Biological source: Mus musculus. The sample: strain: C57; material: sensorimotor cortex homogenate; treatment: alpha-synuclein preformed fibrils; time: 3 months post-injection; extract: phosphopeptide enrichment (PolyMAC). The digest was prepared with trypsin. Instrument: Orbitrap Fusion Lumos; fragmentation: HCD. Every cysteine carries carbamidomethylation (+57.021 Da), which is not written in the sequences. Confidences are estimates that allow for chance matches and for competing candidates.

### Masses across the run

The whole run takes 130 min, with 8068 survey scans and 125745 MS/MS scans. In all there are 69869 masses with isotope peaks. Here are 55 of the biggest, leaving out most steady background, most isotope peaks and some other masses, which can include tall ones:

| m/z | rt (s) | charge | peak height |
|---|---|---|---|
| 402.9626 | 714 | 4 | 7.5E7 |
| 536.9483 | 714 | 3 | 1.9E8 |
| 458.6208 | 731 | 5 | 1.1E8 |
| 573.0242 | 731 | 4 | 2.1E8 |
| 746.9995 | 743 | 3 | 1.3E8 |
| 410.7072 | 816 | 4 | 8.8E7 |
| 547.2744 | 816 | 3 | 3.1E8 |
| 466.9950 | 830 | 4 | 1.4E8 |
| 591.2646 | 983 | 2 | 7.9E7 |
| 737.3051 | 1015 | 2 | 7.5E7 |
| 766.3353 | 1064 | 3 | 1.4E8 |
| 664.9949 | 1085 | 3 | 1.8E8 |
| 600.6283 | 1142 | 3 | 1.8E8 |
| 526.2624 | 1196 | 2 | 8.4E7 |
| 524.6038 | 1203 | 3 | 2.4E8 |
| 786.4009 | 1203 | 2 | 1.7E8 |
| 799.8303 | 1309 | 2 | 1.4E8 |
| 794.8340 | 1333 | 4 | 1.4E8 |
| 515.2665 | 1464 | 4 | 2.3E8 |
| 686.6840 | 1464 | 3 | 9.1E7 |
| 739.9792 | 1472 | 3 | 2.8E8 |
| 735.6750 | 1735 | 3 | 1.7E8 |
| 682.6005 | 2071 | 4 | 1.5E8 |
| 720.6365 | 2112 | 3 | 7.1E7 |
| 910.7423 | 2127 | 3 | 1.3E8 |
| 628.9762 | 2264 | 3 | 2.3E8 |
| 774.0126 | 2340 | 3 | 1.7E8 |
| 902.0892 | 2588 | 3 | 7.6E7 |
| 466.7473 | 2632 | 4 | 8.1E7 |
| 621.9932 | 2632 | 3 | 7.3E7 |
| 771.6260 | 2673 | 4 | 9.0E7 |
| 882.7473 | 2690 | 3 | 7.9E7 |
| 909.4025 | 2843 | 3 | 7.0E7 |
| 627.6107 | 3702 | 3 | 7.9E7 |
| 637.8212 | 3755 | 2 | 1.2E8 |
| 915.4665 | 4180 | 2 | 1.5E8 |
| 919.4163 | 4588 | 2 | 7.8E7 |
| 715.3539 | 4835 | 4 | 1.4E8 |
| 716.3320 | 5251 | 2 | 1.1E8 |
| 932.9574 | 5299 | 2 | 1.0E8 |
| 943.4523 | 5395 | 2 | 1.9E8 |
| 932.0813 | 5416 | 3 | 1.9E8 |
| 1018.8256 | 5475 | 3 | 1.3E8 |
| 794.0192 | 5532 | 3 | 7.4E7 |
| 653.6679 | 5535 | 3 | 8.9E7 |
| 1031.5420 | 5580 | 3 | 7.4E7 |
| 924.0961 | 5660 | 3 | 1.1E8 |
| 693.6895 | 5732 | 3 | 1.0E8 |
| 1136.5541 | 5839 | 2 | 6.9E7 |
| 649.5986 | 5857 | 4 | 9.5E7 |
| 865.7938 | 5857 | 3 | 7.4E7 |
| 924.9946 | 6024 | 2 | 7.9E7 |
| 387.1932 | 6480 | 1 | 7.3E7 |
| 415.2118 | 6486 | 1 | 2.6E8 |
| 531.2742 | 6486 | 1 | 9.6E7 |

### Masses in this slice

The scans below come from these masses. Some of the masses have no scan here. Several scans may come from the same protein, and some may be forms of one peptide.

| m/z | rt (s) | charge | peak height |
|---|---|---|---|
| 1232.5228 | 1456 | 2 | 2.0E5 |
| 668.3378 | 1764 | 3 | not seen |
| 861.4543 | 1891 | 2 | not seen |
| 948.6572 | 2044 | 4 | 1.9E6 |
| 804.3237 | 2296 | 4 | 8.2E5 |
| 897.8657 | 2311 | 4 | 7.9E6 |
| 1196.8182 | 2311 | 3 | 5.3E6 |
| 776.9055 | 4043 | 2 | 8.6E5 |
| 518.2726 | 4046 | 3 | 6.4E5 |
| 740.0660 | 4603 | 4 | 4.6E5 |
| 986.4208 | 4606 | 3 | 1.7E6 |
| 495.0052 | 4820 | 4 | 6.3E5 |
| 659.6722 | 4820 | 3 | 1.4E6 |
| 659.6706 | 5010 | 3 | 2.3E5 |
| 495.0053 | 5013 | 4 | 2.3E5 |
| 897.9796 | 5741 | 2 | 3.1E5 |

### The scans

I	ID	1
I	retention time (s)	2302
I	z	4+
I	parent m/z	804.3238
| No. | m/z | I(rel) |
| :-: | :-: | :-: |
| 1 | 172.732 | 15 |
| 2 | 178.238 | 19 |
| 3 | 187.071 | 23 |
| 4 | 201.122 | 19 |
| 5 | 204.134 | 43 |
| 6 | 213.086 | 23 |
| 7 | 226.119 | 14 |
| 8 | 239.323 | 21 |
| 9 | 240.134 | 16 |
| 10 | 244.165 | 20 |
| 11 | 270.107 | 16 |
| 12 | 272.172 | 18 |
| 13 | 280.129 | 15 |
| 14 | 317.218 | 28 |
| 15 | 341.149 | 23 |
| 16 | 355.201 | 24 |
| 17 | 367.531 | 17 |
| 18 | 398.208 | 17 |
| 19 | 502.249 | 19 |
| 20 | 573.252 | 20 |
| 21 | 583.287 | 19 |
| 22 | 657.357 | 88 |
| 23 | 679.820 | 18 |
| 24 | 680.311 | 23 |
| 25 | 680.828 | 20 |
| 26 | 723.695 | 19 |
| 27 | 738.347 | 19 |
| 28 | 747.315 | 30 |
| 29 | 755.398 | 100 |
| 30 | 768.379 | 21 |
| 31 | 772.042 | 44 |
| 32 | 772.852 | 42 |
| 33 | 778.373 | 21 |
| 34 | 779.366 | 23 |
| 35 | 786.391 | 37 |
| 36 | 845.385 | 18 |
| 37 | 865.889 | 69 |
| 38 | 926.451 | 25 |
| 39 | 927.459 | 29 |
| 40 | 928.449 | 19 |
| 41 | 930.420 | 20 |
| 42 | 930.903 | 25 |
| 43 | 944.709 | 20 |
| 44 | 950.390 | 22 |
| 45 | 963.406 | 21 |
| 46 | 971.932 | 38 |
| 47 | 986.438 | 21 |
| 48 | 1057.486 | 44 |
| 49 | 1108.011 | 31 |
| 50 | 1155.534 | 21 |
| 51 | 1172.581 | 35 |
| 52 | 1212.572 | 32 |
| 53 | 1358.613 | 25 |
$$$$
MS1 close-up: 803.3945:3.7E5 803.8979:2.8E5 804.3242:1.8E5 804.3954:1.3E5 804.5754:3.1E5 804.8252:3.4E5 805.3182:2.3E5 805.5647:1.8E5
Assignments:
204.134  y2
317.218  y3
657.357  y6
679.820  y12++
772.852  y14++
865.889  y16++
930.420  y17++
971.932  y18-H3PO4++
1172.581  y10
Top candidate: GGQDDDDAETGLT[+79.9663]EGEGEGEEEKEPENLGK
How sure: 0.65
Other possibilities: GGQDDDDAET[+79.9663]GLTEGEGEGEEEKEPENLGK (0.25)
The doubt is over which residue is modified.
From: Synaptotagmin-2 (Syt2, P46097)

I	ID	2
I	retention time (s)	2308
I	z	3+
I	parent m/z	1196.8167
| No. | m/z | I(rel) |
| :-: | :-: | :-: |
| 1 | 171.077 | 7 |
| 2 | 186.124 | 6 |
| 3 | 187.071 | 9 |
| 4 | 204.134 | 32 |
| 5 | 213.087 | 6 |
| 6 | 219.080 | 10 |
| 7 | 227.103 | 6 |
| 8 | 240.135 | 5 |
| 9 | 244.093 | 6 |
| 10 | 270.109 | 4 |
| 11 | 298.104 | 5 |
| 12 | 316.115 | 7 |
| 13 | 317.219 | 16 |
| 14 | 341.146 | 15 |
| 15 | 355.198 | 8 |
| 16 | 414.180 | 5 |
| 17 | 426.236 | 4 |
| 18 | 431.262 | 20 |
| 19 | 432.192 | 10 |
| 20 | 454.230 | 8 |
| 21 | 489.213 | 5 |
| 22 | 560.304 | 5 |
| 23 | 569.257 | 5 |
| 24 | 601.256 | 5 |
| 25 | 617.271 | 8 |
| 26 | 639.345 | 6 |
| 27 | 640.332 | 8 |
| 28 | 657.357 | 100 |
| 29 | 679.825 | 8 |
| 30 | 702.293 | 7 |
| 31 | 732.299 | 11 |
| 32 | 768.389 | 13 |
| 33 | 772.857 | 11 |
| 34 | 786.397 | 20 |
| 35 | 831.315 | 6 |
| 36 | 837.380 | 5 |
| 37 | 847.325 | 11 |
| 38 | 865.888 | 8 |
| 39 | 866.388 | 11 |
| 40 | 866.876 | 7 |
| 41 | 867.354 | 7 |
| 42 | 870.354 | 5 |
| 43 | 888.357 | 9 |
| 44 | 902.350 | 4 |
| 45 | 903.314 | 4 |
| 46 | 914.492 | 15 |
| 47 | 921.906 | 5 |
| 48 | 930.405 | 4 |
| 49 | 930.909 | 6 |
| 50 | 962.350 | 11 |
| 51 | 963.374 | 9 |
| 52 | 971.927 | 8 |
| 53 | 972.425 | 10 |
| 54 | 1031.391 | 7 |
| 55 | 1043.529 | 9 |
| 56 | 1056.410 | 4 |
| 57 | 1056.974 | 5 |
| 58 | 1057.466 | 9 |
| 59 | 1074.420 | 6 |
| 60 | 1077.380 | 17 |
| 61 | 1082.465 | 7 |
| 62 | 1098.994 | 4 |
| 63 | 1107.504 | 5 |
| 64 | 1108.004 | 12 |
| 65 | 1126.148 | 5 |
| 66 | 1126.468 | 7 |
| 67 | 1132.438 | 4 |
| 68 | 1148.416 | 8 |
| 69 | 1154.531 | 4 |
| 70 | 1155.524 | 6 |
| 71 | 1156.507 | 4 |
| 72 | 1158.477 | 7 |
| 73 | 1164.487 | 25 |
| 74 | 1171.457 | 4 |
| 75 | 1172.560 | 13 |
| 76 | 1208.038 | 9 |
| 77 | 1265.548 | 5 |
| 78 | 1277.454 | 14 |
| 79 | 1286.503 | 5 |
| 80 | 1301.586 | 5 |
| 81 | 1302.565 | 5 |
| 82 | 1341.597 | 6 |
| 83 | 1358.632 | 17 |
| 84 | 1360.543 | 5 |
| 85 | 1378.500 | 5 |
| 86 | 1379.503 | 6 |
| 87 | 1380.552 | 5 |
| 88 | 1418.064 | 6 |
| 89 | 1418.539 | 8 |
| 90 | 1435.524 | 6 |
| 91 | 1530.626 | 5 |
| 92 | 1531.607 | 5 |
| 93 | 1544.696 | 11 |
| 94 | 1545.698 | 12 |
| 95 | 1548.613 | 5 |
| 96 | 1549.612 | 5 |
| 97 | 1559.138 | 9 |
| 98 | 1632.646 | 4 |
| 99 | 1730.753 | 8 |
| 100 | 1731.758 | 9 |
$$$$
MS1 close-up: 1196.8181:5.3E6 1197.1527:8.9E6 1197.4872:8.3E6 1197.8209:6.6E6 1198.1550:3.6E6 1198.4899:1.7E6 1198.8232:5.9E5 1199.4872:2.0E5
Assignments:
186.124  y2-H2O
187.071  int. DA
204.134  y2
219.080  a2
227.103  int. EP
244.093  int. QD
298.104  int. DAE-H2O
316.115  int. DAE
317.219  y3
341.146  int. PEN
355.198  int. KEP
414.180  b4-H2O
431.262  y4
432.192  b4
454.230  int. PENL
489.213  b5
560.304  y5
617.271  b6
639.345  y6-H2O
640.332  y6-NH3
657.357  y6
679.825  y12++
732.299  b7
768.389  y7-H2O
772.857  y14++
786.397  y7
837.380  y15++
847.325  b8
865.888  y16++
866.388  y16++ isotope
914.492  y8
921.906  y17-NH3++
930.405  y17++
930.909  y17++ isotope
962.350  b9
971.927  y18-H3PO4++
972.425  y18-H3PO4++ isotope
1043.529  y9
1056.974  y20-H3PO4++
1077.380  b10
1107.504  y21-H3PO4++
1108.004  y21-H3PO4++ isotope
1148.416  b11
1156.507  y21++
1158.477  y32+++
1277.454  b12
1358.632  y12
1378.500  b13
1379.503  b13 isotope
1435.524  b14
1544.696  y14
1545.698  y14 isotope
1548.613  b15
1549.612  b15 isotope
1730.753  y16
1731.758  y16 isotope
Top candidate: DMKGGQDDDDAETGLT[+79.9663]EGEGEGEEEKEPENLGK
How sure: 0.99
From: Synaptotagmin-2 (Syt2, P46097)

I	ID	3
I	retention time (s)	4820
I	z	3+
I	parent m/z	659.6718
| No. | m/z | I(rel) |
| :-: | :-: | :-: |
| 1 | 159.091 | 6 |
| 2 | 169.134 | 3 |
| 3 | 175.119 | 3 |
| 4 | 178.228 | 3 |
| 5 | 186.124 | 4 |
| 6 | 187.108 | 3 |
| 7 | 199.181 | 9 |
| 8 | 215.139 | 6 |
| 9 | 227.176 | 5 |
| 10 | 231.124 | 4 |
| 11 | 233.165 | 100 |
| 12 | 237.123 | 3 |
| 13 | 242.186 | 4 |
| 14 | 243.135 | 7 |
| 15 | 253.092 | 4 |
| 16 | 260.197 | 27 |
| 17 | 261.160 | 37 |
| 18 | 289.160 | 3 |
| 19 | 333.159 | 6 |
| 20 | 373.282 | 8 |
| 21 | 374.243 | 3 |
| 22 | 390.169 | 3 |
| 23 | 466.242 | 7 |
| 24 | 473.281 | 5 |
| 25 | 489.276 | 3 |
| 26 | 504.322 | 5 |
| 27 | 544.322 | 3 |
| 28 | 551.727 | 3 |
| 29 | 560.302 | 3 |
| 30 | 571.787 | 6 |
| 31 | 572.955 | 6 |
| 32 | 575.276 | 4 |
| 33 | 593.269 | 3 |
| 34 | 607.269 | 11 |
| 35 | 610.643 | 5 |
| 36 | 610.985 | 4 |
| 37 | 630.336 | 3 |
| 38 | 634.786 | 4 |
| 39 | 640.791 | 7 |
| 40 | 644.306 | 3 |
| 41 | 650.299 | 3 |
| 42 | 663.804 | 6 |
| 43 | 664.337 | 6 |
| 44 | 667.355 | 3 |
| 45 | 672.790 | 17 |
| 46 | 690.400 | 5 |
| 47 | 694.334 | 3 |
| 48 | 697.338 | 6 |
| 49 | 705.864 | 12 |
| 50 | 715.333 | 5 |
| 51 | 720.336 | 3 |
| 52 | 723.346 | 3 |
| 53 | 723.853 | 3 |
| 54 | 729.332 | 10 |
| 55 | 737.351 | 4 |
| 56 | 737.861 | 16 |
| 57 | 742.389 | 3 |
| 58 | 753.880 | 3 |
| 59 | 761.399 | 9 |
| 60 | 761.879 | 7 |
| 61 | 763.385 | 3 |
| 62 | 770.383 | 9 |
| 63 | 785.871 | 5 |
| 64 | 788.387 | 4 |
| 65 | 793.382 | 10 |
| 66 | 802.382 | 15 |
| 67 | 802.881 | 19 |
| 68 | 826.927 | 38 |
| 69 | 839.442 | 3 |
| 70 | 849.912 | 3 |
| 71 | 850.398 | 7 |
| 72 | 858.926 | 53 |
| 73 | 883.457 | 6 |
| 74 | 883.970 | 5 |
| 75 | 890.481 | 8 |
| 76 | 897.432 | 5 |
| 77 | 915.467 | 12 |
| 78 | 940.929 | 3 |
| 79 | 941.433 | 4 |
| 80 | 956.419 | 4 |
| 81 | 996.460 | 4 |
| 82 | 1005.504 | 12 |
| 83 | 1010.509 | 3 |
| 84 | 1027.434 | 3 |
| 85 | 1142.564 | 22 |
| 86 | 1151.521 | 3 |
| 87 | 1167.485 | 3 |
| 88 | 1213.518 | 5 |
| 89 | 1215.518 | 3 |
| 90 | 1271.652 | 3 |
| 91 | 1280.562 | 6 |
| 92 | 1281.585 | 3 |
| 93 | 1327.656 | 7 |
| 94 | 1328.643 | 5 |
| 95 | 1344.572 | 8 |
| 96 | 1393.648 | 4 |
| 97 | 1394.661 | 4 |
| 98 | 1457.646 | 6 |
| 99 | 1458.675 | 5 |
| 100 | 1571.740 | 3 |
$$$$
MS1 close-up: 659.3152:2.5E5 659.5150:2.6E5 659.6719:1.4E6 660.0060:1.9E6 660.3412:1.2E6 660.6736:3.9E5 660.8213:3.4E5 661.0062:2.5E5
Assignments:
159.091  immonium W
186.124  int. GK
199.181  int. LL-CO
215.139  int. LE-CO
227.176  int. LL
233.165  a2
242.186  y2-H2O
243.135  int. LE
253.092  int. HD
260.197  y2
261.160  b2
333.159  int. M[+15.9949]GK
373.282  y3
374.243  b3
390.169  int. LEM[+15.9949]
504.322  y4
571.787  y9++
572.955  y14+++
644.306  b11++
690.400  y5
705.864  y12-CH4SO++
737.351  b12++
737.861  y12++
770.383  y13-CH4SO++
793.382  y13-H2O++
802.382  y13++
802.881  y13++ isotope
826.927  y14-CH4SO++
849.912  y14-H2O++
850.398  b14-H2O++
858.926  y14++
890.481  y7
915.467  y15++
1005.504  y8
1142.564  y9
Top candidate: FLLEM[+15.9949]GKHDEAWMILK
How sure: 0.99
From: Synaptic vesicle glycoprotein 2B (Sv2b, Q8BG39)

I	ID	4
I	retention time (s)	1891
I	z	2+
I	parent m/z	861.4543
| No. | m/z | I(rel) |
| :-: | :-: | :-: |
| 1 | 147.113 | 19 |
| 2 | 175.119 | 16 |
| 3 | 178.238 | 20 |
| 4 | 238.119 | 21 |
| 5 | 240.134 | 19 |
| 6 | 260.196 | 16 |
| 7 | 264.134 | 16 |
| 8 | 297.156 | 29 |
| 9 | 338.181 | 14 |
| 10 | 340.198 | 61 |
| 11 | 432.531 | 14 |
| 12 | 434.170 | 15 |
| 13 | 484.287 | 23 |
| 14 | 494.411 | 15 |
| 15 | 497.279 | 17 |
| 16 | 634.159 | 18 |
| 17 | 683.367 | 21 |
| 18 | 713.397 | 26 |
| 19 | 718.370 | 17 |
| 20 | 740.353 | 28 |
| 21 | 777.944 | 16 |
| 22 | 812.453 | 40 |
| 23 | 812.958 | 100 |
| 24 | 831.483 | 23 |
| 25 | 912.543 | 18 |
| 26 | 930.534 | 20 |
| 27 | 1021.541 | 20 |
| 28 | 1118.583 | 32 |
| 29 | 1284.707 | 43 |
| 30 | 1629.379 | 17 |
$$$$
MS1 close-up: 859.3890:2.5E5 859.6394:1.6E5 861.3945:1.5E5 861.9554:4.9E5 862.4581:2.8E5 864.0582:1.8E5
Assignments:
147.113  y1
240.134  b3-NH3
260.196  y2
338.181  int. SHI
340.198  b4-H3PO4
484.287  y4
812.453  precursor-H3PO4++
831.483  y7
912.543  y8-H2O
930.534  y8
1284.707  y11
Top candidate: AKGT[+79.9663]PEKVFTVSHIK
How sure: 0.90
From: Synaptic vesicle glycoprotein 2B (Sv2b, Q8BG39)

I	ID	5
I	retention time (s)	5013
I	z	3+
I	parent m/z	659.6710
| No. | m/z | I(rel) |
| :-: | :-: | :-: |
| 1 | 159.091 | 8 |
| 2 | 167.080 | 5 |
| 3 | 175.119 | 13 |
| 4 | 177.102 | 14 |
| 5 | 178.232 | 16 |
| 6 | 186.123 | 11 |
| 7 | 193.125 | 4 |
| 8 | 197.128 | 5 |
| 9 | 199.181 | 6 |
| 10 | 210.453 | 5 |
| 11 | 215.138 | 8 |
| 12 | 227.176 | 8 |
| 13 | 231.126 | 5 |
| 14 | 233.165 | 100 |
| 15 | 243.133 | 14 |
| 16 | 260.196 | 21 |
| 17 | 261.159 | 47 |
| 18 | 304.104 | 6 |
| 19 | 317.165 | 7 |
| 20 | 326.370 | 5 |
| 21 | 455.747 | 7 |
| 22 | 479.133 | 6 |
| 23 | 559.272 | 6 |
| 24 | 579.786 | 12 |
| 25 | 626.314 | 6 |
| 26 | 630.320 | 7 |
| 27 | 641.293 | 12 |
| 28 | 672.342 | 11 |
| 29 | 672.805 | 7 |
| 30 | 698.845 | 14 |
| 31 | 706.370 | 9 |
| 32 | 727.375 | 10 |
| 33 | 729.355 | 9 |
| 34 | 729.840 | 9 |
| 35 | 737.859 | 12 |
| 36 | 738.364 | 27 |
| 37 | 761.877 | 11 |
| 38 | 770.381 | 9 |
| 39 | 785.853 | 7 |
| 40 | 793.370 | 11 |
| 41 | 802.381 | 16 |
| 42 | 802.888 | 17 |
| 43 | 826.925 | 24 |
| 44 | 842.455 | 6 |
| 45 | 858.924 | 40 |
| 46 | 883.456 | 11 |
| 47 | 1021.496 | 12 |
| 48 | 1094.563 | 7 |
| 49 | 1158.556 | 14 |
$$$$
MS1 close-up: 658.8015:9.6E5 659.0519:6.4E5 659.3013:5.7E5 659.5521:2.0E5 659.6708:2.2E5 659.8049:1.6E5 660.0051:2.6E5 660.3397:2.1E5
The same precursor as scan 3, but 3 min later. A modification may sit on another residue here, which would move the fragments between the two sites. Shared peaks include scan 3's b2, y2, y12++, y13++ and y14++.
Assignments:
159.091  immonium W
186.123  int. GK
199.181  int. LL-CO
215.138  int. LE-CO
227.176  int. LL
233.165  a2
243.133  int. LE
260.196  y2
261.159  b2
317.165  int. MGK
579.786  y9++
672.342  y11++
729.355  b12++
737.859  y12++
770.381  y13-CH4SO++
793.370  y13-H2O++
802.381  y13++
802.888  y13++ isotope
826.925  y14-CH4SO++
858.924  y14++
1021.496  y8
1094.563  y9-CH4SO
1158.556  y9
Top candidate: FLLEMGKHDEAWM[+15.9949]ILK
How sure: 0.99
From: Synaptic vesicle glycoprotein 2B (Sv2b, Q8BG39)

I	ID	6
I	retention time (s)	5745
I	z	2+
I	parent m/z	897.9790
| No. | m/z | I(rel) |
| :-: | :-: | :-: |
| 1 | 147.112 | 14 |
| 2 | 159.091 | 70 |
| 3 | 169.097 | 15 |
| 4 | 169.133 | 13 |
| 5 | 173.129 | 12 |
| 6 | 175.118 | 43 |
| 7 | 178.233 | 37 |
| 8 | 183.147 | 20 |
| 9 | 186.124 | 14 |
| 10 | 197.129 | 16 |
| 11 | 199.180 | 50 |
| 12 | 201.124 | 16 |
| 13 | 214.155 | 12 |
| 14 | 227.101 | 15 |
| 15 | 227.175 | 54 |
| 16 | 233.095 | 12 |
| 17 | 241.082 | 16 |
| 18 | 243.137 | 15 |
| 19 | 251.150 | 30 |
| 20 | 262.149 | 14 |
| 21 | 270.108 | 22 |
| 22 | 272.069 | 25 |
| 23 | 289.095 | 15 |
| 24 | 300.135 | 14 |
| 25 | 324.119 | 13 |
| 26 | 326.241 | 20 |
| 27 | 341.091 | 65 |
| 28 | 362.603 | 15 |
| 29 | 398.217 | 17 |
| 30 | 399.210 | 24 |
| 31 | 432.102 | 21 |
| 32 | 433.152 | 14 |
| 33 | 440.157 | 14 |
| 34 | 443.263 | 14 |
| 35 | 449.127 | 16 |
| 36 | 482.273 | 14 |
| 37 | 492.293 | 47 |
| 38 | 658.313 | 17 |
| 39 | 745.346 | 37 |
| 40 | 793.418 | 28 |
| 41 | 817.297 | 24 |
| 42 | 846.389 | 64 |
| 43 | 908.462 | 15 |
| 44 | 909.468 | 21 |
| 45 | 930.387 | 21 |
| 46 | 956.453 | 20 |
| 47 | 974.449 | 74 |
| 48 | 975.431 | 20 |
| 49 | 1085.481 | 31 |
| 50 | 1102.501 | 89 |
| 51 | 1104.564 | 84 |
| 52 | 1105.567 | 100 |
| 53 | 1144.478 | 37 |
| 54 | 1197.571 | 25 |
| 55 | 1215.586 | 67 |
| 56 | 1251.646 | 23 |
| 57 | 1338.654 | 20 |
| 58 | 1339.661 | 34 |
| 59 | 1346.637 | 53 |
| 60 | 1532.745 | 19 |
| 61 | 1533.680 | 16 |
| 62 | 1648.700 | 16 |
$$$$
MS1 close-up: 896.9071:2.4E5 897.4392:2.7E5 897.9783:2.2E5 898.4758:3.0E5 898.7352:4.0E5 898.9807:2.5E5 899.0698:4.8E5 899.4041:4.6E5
Assignments:
175.118  y1
199.180  a2
227.175  b2
326.241  b3
492.293  y4
793.418  y7
1104.564  y10
1105.567  y10 isotope
1251.646  y11
1338.654  y12
Top candidate: IIVMSFPVDSVDIGFR
How sure: 0.99
From: Auxilin (Dnajc6, Q80TZ3)
Probable second peptide in the scan: QCCVGTELVDWMIQQTSCVHSR, 3+, precursor 898.74. Ions: y2 262.149, b2 289.095, y3 399.210, b3 449.127, y7 846.389, y8 974.449, y9 1102.501, y10 1215.586

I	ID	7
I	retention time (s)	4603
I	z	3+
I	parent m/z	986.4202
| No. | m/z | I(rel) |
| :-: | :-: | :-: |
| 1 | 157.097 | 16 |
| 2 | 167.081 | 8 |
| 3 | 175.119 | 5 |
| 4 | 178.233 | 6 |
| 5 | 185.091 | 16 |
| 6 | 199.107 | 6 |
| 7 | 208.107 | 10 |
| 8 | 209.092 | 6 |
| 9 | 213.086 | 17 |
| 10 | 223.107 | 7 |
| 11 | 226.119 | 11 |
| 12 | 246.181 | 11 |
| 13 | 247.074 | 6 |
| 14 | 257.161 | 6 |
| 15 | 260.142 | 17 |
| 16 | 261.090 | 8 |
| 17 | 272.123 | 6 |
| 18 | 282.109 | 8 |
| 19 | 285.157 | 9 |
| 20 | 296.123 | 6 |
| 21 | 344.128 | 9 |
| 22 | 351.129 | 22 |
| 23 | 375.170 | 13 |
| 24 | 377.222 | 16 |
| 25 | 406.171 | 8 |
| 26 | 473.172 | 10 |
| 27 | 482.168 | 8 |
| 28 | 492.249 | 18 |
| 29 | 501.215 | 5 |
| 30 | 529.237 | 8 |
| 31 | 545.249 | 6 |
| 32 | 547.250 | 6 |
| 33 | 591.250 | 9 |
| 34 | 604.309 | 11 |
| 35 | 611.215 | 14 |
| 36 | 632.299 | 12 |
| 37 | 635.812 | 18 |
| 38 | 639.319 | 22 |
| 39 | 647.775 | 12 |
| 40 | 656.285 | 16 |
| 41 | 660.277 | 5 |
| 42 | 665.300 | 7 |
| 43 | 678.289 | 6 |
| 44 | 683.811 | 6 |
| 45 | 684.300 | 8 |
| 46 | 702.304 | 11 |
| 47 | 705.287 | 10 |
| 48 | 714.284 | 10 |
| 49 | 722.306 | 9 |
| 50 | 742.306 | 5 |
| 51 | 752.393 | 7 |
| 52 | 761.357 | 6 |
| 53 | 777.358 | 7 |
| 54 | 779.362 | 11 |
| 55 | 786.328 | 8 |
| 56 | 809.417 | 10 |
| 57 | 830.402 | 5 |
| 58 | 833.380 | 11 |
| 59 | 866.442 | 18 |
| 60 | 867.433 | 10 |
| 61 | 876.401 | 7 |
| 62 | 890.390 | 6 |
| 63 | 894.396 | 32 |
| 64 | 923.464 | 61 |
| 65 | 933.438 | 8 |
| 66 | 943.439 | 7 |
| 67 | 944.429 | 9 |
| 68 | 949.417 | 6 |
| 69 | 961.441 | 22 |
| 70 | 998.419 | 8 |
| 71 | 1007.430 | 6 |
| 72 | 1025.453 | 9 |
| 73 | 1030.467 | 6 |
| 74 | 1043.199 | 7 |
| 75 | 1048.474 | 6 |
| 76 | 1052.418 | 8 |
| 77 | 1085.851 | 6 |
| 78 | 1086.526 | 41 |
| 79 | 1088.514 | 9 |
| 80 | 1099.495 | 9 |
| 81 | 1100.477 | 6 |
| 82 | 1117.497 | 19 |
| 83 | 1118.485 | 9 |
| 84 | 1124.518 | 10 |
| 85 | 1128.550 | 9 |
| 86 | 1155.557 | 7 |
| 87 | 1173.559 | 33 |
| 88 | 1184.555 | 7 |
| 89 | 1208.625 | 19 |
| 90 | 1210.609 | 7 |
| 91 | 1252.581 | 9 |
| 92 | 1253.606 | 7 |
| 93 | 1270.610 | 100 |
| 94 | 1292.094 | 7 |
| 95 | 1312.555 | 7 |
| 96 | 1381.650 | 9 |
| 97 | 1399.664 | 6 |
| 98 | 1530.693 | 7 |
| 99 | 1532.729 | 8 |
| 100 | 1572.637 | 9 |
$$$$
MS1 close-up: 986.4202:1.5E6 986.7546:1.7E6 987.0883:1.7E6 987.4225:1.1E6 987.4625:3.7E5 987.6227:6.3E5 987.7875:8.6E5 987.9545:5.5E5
Assignments:
157.097  int. PS-CO
167.081  int. PS-H2O
185.091  int. PS
213.086  int. PD
246.181  y2
247.074  int. DM
257.161  int. KGA
260.142  b2
261.090  int. ME
285.157  int. GGGL
296.123  b5++
344.128  int. PDM
375.170  b3
377.222  y3
473.172  int. PDME
492.249  y4
591.250  b5
635.812  y12++
639.319  y5
705.287  b6
714.284  b13++
752.393  y6
809.417  y7
833.380  b7
866.442  y8
923.464  y9
943.439  b9-H2O
961.441  b9
1030.467  b10-H2O
1048.474  b10
1086.526  y10
1117.497  b11-H3PO4
1155.557  y11-H2O
1173.559  y11
1270.610  y12
1381.650  y13-H2O
1399.664  y13
1530.693  y14
Top candidate: MKDSENKGASS[+79.9663]PDMEPSYGGGLFDMVK
How sure: 0.95
From: Auxilin (Dnajc6, Q80TZ3)

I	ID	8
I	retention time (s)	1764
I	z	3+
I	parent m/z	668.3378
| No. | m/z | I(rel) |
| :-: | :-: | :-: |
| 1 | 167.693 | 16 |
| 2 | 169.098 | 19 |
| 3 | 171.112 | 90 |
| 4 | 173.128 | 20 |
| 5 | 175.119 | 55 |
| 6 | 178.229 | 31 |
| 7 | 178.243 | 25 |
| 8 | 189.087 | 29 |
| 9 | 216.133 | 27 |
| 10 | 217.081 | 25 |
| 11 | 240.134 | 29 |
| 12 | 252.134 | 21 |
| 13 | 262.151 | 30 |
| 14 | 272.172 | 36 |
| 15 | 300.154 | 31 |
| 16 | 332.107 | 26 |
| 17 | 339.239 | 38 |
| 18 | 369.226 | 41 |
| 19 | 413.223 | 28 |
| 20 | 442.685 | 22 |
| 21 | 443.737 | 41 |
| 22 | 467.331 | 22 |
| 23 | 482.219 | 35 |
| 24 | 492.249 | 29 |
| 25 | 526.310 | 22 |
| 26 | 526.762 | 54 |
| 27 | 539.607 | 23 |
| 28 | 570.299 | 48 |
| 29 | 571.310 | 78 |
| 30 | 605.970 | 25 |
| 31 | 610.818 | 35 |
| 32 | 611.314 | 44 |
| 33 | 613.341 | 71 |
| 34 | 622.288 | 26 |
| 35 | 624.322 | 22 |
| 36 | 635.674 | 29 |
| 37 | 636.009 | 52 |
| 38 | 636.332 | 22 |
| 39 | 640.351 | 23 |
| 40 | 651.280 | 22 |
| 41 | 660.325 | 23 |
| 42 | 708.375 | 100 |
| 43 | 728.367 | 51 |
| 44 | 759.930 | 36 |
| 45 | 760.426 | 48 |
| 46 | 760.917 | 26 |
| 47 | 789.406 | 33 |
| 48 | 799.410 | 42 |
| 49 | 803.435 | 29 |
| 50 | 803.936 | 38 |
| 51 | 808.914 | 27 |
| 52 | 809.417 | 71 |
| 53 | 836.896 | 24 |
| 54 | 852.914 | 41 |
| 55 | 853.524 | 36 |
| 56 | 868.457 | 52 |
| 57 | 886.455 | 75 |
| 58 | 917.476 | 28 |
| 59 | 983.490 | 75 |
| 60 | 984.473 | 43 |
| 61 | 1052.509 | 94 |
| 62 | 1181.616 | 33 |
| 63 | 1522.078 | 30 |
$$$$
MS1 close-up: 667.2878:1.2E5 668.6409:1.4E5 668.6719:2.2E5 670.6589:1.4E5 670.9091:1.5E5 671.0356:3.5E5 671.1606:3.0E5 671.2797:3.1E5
Assignments:
171.112  b2
175.119  y1
300.154  b3
339.239  int. PLK
413.223  y3
467.331  int. PLKK
492.249  y9++
526.310  y4
526.762  y10-H3PO4++
613.341  y5
635.674  precursor-H3PO4+++
636.009  precursor-H3PO4+++ isotope
728.367  y6
759.930  y14-H3PO4++
760.426  y14-H3PO4++ isotope
799.410  y7
803.435  y15-H3PO4++
803.936  y15-H3PO4++ isotope
808.914  y14++
853.524  b8
983.490  y9
1052.509  y10-H3PO4
Top candidate: GLESPLKKS[+79.9663]PSADSIHTR
How sure: 0.99
From: Phosphatidylinositide phosphatase SAC2 (Inpp5f, Q8CDA1)

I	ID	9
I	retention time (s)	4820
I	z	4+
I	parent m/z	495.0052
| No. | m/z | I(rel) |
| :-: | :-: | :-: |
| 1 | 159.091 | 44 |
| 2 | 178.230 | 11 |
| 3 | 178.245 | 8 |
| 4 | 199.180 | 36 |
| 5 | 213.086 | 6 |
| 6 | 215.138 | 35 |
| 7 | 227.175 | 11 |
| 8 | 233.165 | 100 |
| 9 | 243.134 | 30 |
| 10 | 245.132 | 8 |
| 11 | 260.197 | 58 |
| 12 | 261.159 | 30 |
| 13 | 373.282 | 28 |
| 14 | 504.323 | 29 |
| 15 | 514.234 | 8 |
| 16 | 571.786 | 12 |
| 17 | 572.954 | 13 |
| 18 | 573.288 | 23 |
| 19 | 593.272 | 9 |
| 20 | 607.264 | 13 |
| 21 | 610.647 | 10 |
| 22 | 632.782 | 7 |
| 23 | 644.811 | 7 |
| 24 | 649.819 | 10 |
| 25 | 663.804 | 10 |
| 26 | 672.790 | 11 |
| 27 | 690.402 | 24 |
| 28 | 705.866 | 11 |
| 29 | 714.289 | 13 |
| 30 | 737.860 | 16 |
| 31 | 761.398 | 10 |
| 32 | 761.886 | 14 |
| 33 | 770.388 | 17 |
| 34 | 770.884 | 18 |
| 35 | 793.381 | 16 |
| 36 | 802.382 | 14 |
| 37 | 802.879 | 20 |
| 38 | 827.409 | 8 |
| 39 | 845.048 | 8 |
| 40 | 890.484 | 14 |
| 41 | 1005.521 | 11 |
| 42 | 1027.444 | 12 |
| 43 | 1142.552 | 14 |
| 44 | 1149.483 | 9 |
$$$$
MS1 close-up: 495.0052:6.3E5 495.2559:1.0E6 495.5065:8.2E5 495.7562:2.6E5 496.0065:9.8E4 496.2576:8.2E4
The same neutral mass as scan 5, in a different charge state, but 3 min earlier. A modification may sit on another residue here, which would move the fragments between the two sites. Shared peaks include that scan's b2, y2, y12++ and y13++.
Assignments:
159.091  immonium W
199.180  int. LL-CO
215.138  int. LE-CO
227.175  int. LL
233.165  a2
243.134  int. LE
245.132  int. MI
260.197  y2
261.159  b2
373.282  y3
504.323  y4
571.786  y9++
572.954  y14+++
573.288  y14+++ isotope
610.647  y15+++
690.402  y5
705.866  y12-CH4SO++
737.860  y12++
770.388  y13-CH4SO++
770.884  y13-CH4SO++ isotope
793.381  y13-H2O++
802.382  y13++
802.879  y13++ isotope
890.484  y7
1005.521  y8
1142.552  y9
Top candidate: FLLEM[+15.9949]GKHDEAWMILK
How sure: 0.99
From: Synaptic vesicle glycoprotein 2B (Sv2b, Q8BG39)

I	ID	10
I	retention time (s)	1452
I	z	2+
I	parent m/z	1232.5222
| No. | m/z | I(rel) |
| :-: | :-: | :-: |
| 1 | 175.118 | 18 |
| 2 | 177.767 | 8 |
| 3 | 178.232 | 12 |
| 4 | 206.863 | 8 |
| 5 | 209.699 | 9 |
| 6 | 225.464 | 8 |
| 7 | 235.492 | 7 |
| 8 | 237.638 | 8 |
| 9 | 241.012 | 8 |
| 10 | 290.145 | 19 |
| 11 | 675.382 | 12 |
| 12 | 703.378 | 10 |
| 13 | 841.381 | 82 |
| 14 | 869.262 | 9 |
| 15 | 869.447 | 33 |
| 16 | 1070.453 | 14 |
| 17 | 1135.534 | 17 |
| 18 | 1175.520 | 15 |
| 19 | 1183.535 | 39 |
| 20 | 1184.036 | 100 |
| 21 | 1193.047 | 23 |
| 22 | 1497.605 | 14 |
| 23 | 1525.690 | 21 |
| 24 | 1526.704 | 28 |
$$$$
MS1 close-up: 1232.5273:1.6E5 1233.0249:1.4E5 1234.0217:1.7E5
Assignments:
175.118  y1
290.145  y2
675.382  a7
703.378  b7
841.381  y7
869.447  b9-H3PO4
1070.453  y10
1175.520  b11-NH3
1183.535  precursor-H3PO4++
1184.036  precursor-H3PO4++ isotope
1497.605  y14
1525.690  b16-H3PO4
1526.704  b16-H3PO4 isotope
Top candidate: RGSTTSIPS[+79.9663]PQSDGGDPNQPDDR
How sure: 0.85
From: Nucleotidyltransferase MB21D2 (Mb21d2, Q8C525)

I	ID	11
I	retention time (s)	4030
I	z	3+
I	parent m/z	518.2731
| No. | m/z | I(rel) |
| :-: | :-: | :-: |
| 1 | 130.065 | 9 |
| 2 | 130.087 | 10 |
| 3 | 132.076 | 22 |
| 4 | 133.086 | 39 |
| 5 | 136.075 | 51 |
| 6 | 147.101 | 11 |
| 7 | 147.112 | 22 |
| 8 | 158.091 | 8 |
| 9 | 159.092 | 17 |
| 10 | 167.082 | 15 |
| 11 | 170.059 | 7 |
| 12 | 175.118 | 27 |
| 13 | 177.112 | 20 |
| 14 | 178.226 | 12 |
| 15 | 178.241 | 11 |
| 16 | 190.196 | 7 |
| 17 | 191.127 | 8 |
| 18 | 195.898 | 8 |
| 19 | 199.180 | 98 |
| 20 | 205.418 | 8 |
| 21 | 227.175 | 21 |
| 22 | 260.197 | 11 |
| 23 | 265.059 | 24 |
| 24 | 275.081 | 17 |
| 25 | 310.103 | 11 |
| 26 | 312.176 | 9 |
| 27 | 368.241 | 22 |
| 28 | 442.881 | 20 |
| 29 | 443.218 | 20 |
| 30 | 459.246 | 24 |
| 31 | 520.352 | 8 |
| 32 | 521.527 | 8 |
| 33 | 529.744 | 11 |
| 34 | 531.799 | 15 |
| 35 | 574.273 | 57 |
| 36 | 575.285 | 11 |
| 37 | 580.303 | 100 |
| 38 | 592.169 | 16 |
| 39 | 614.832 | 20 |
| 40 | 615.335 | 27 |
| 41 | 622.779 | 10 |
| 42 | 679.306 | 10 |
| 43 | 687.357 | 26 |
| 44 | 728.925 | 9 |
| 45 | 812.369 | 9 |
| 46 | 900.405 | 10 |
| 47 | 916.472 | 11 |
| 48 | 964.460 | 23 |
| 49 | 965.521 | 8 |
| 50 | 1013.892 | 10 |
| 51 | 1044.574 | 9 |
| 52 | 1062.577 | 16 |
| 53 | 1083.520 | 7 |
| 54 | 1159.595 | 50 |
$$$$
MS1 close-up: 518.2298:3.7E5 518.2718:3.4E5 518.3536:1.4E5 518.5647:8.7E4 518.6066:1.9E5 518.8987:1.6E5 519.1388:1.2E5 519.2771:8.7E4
Assignments:
130.087  y1-NH3
147.112  y1
199.180  a2
227.175  b2
260.197  y2
368.241  y6++
442.881  y11+++
443.218  y11+++ isotope
520.352  y4
531.799  y9++
614.832  y11-H3PO4++
615.335  y11-H3PO4++ isotope
965.521  y8
1044.574  y9-H2O
1062.577  y9
Top candidate: IIPS[+79.9663]PDDSKFLLK
How sure: 0.99
From: Phosphatidylinositide phosphatase SAC2 (Inpp5f, Q8CDA1)
Probable second peptide in the scan: NCWQNYLDFHR, 3+, precursor 518.23. Ions: y1 175.118, b2 275.081, y2 312.176, y3 459.246, y4 574.273, y5 687.357, y7 964.460

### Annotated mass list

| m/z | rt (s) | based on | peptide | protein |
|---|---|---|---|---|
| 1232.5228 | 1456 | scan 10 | RGSTTSIPS[+79.9663]PQSDGGDPNQPDDR | Mb21d2 |
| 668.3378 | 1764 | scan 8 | GLESPLKKS[+79.9663]PSADSIHTR | Inpp5f |
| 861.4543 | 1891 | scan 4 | AKGT[+79.9663]PEKVFTVSHIK | Sv2b |
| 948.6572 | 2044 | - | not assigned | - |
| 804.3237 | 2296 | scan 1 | GGQDDDDAETGLT[+79.9663]EGEGEGEEEKEPENLGK (site uncertain) | Syt2 |
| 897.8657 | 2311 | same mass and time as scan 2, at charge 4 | DMKGGQDDDDAETGLT[+79.9663]EGEGEGEEEKEPENLGK | Syt2 |
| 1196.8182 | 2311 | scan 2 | DMKGGQDDDDAETGLT[+79.9663]EGEGEGEEEKEPENLGK | Syt2 |
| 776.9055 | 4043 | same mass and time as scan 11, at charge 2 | IIPS[+79.9663]PDDSKFLLK | Inpp5f |
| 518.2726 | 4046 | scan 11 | IIPS[+79.9663]PDDSKFLLK | Inpp5f |
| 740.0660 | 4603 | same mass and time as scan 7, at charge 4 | MKDSENKGASS[+79.9663]PDMEPSYGGGLFDMVK | Dnajc6 |
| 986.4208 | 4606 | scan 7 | MKDSENKGASS[+79.9663]PDMEPSYGGGLFDMVK | Dnajc6 |
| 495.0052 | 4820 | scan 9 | FLLEM[+15.9949]GKHDEAWMILK | Sv2b |
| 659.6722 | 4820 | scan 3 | FLLEM[+15.9949]GKHDEAWMILK | Sv2b |
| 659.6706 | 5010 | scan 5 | FLLEMGKHDEAWM[+15.9949]ILK | Sv2b |
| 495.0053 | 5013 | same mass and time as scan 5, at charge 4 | FLLEMGKHDEAWM[+15.9949]ILK | Sv2b |
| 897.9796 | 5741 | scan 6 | IIVMSFPVDSVDIGFR | Dnajc6 |

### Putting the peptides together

- Scans 1 and 2: 2 peptides of Synaptotagmin-2 (Syt2, P46097). These scans cover residues 113-145 of its 422 residues.
- Scans 3, 4, 5 and 9: 2 peptides of Synaptic vesicle glycoprotein 2B (Sv2b, Q8BG39). These scans cover residues 303-318 and 327-341 of its 683 residues.
- Scans 6 and 7: 2 peptides of Auxilin (Dnajc6, Q80TZ3). These scans cover residues 26-52 and 98-113 of its 938 residues.
- Scans 8 and 11: 2 peptides of Phosphatidylinositide phosphatase SAC2 (Inpp5f, Q8CDA1). These scans cover residues 120-132 and 933-950 of its 1132 residues.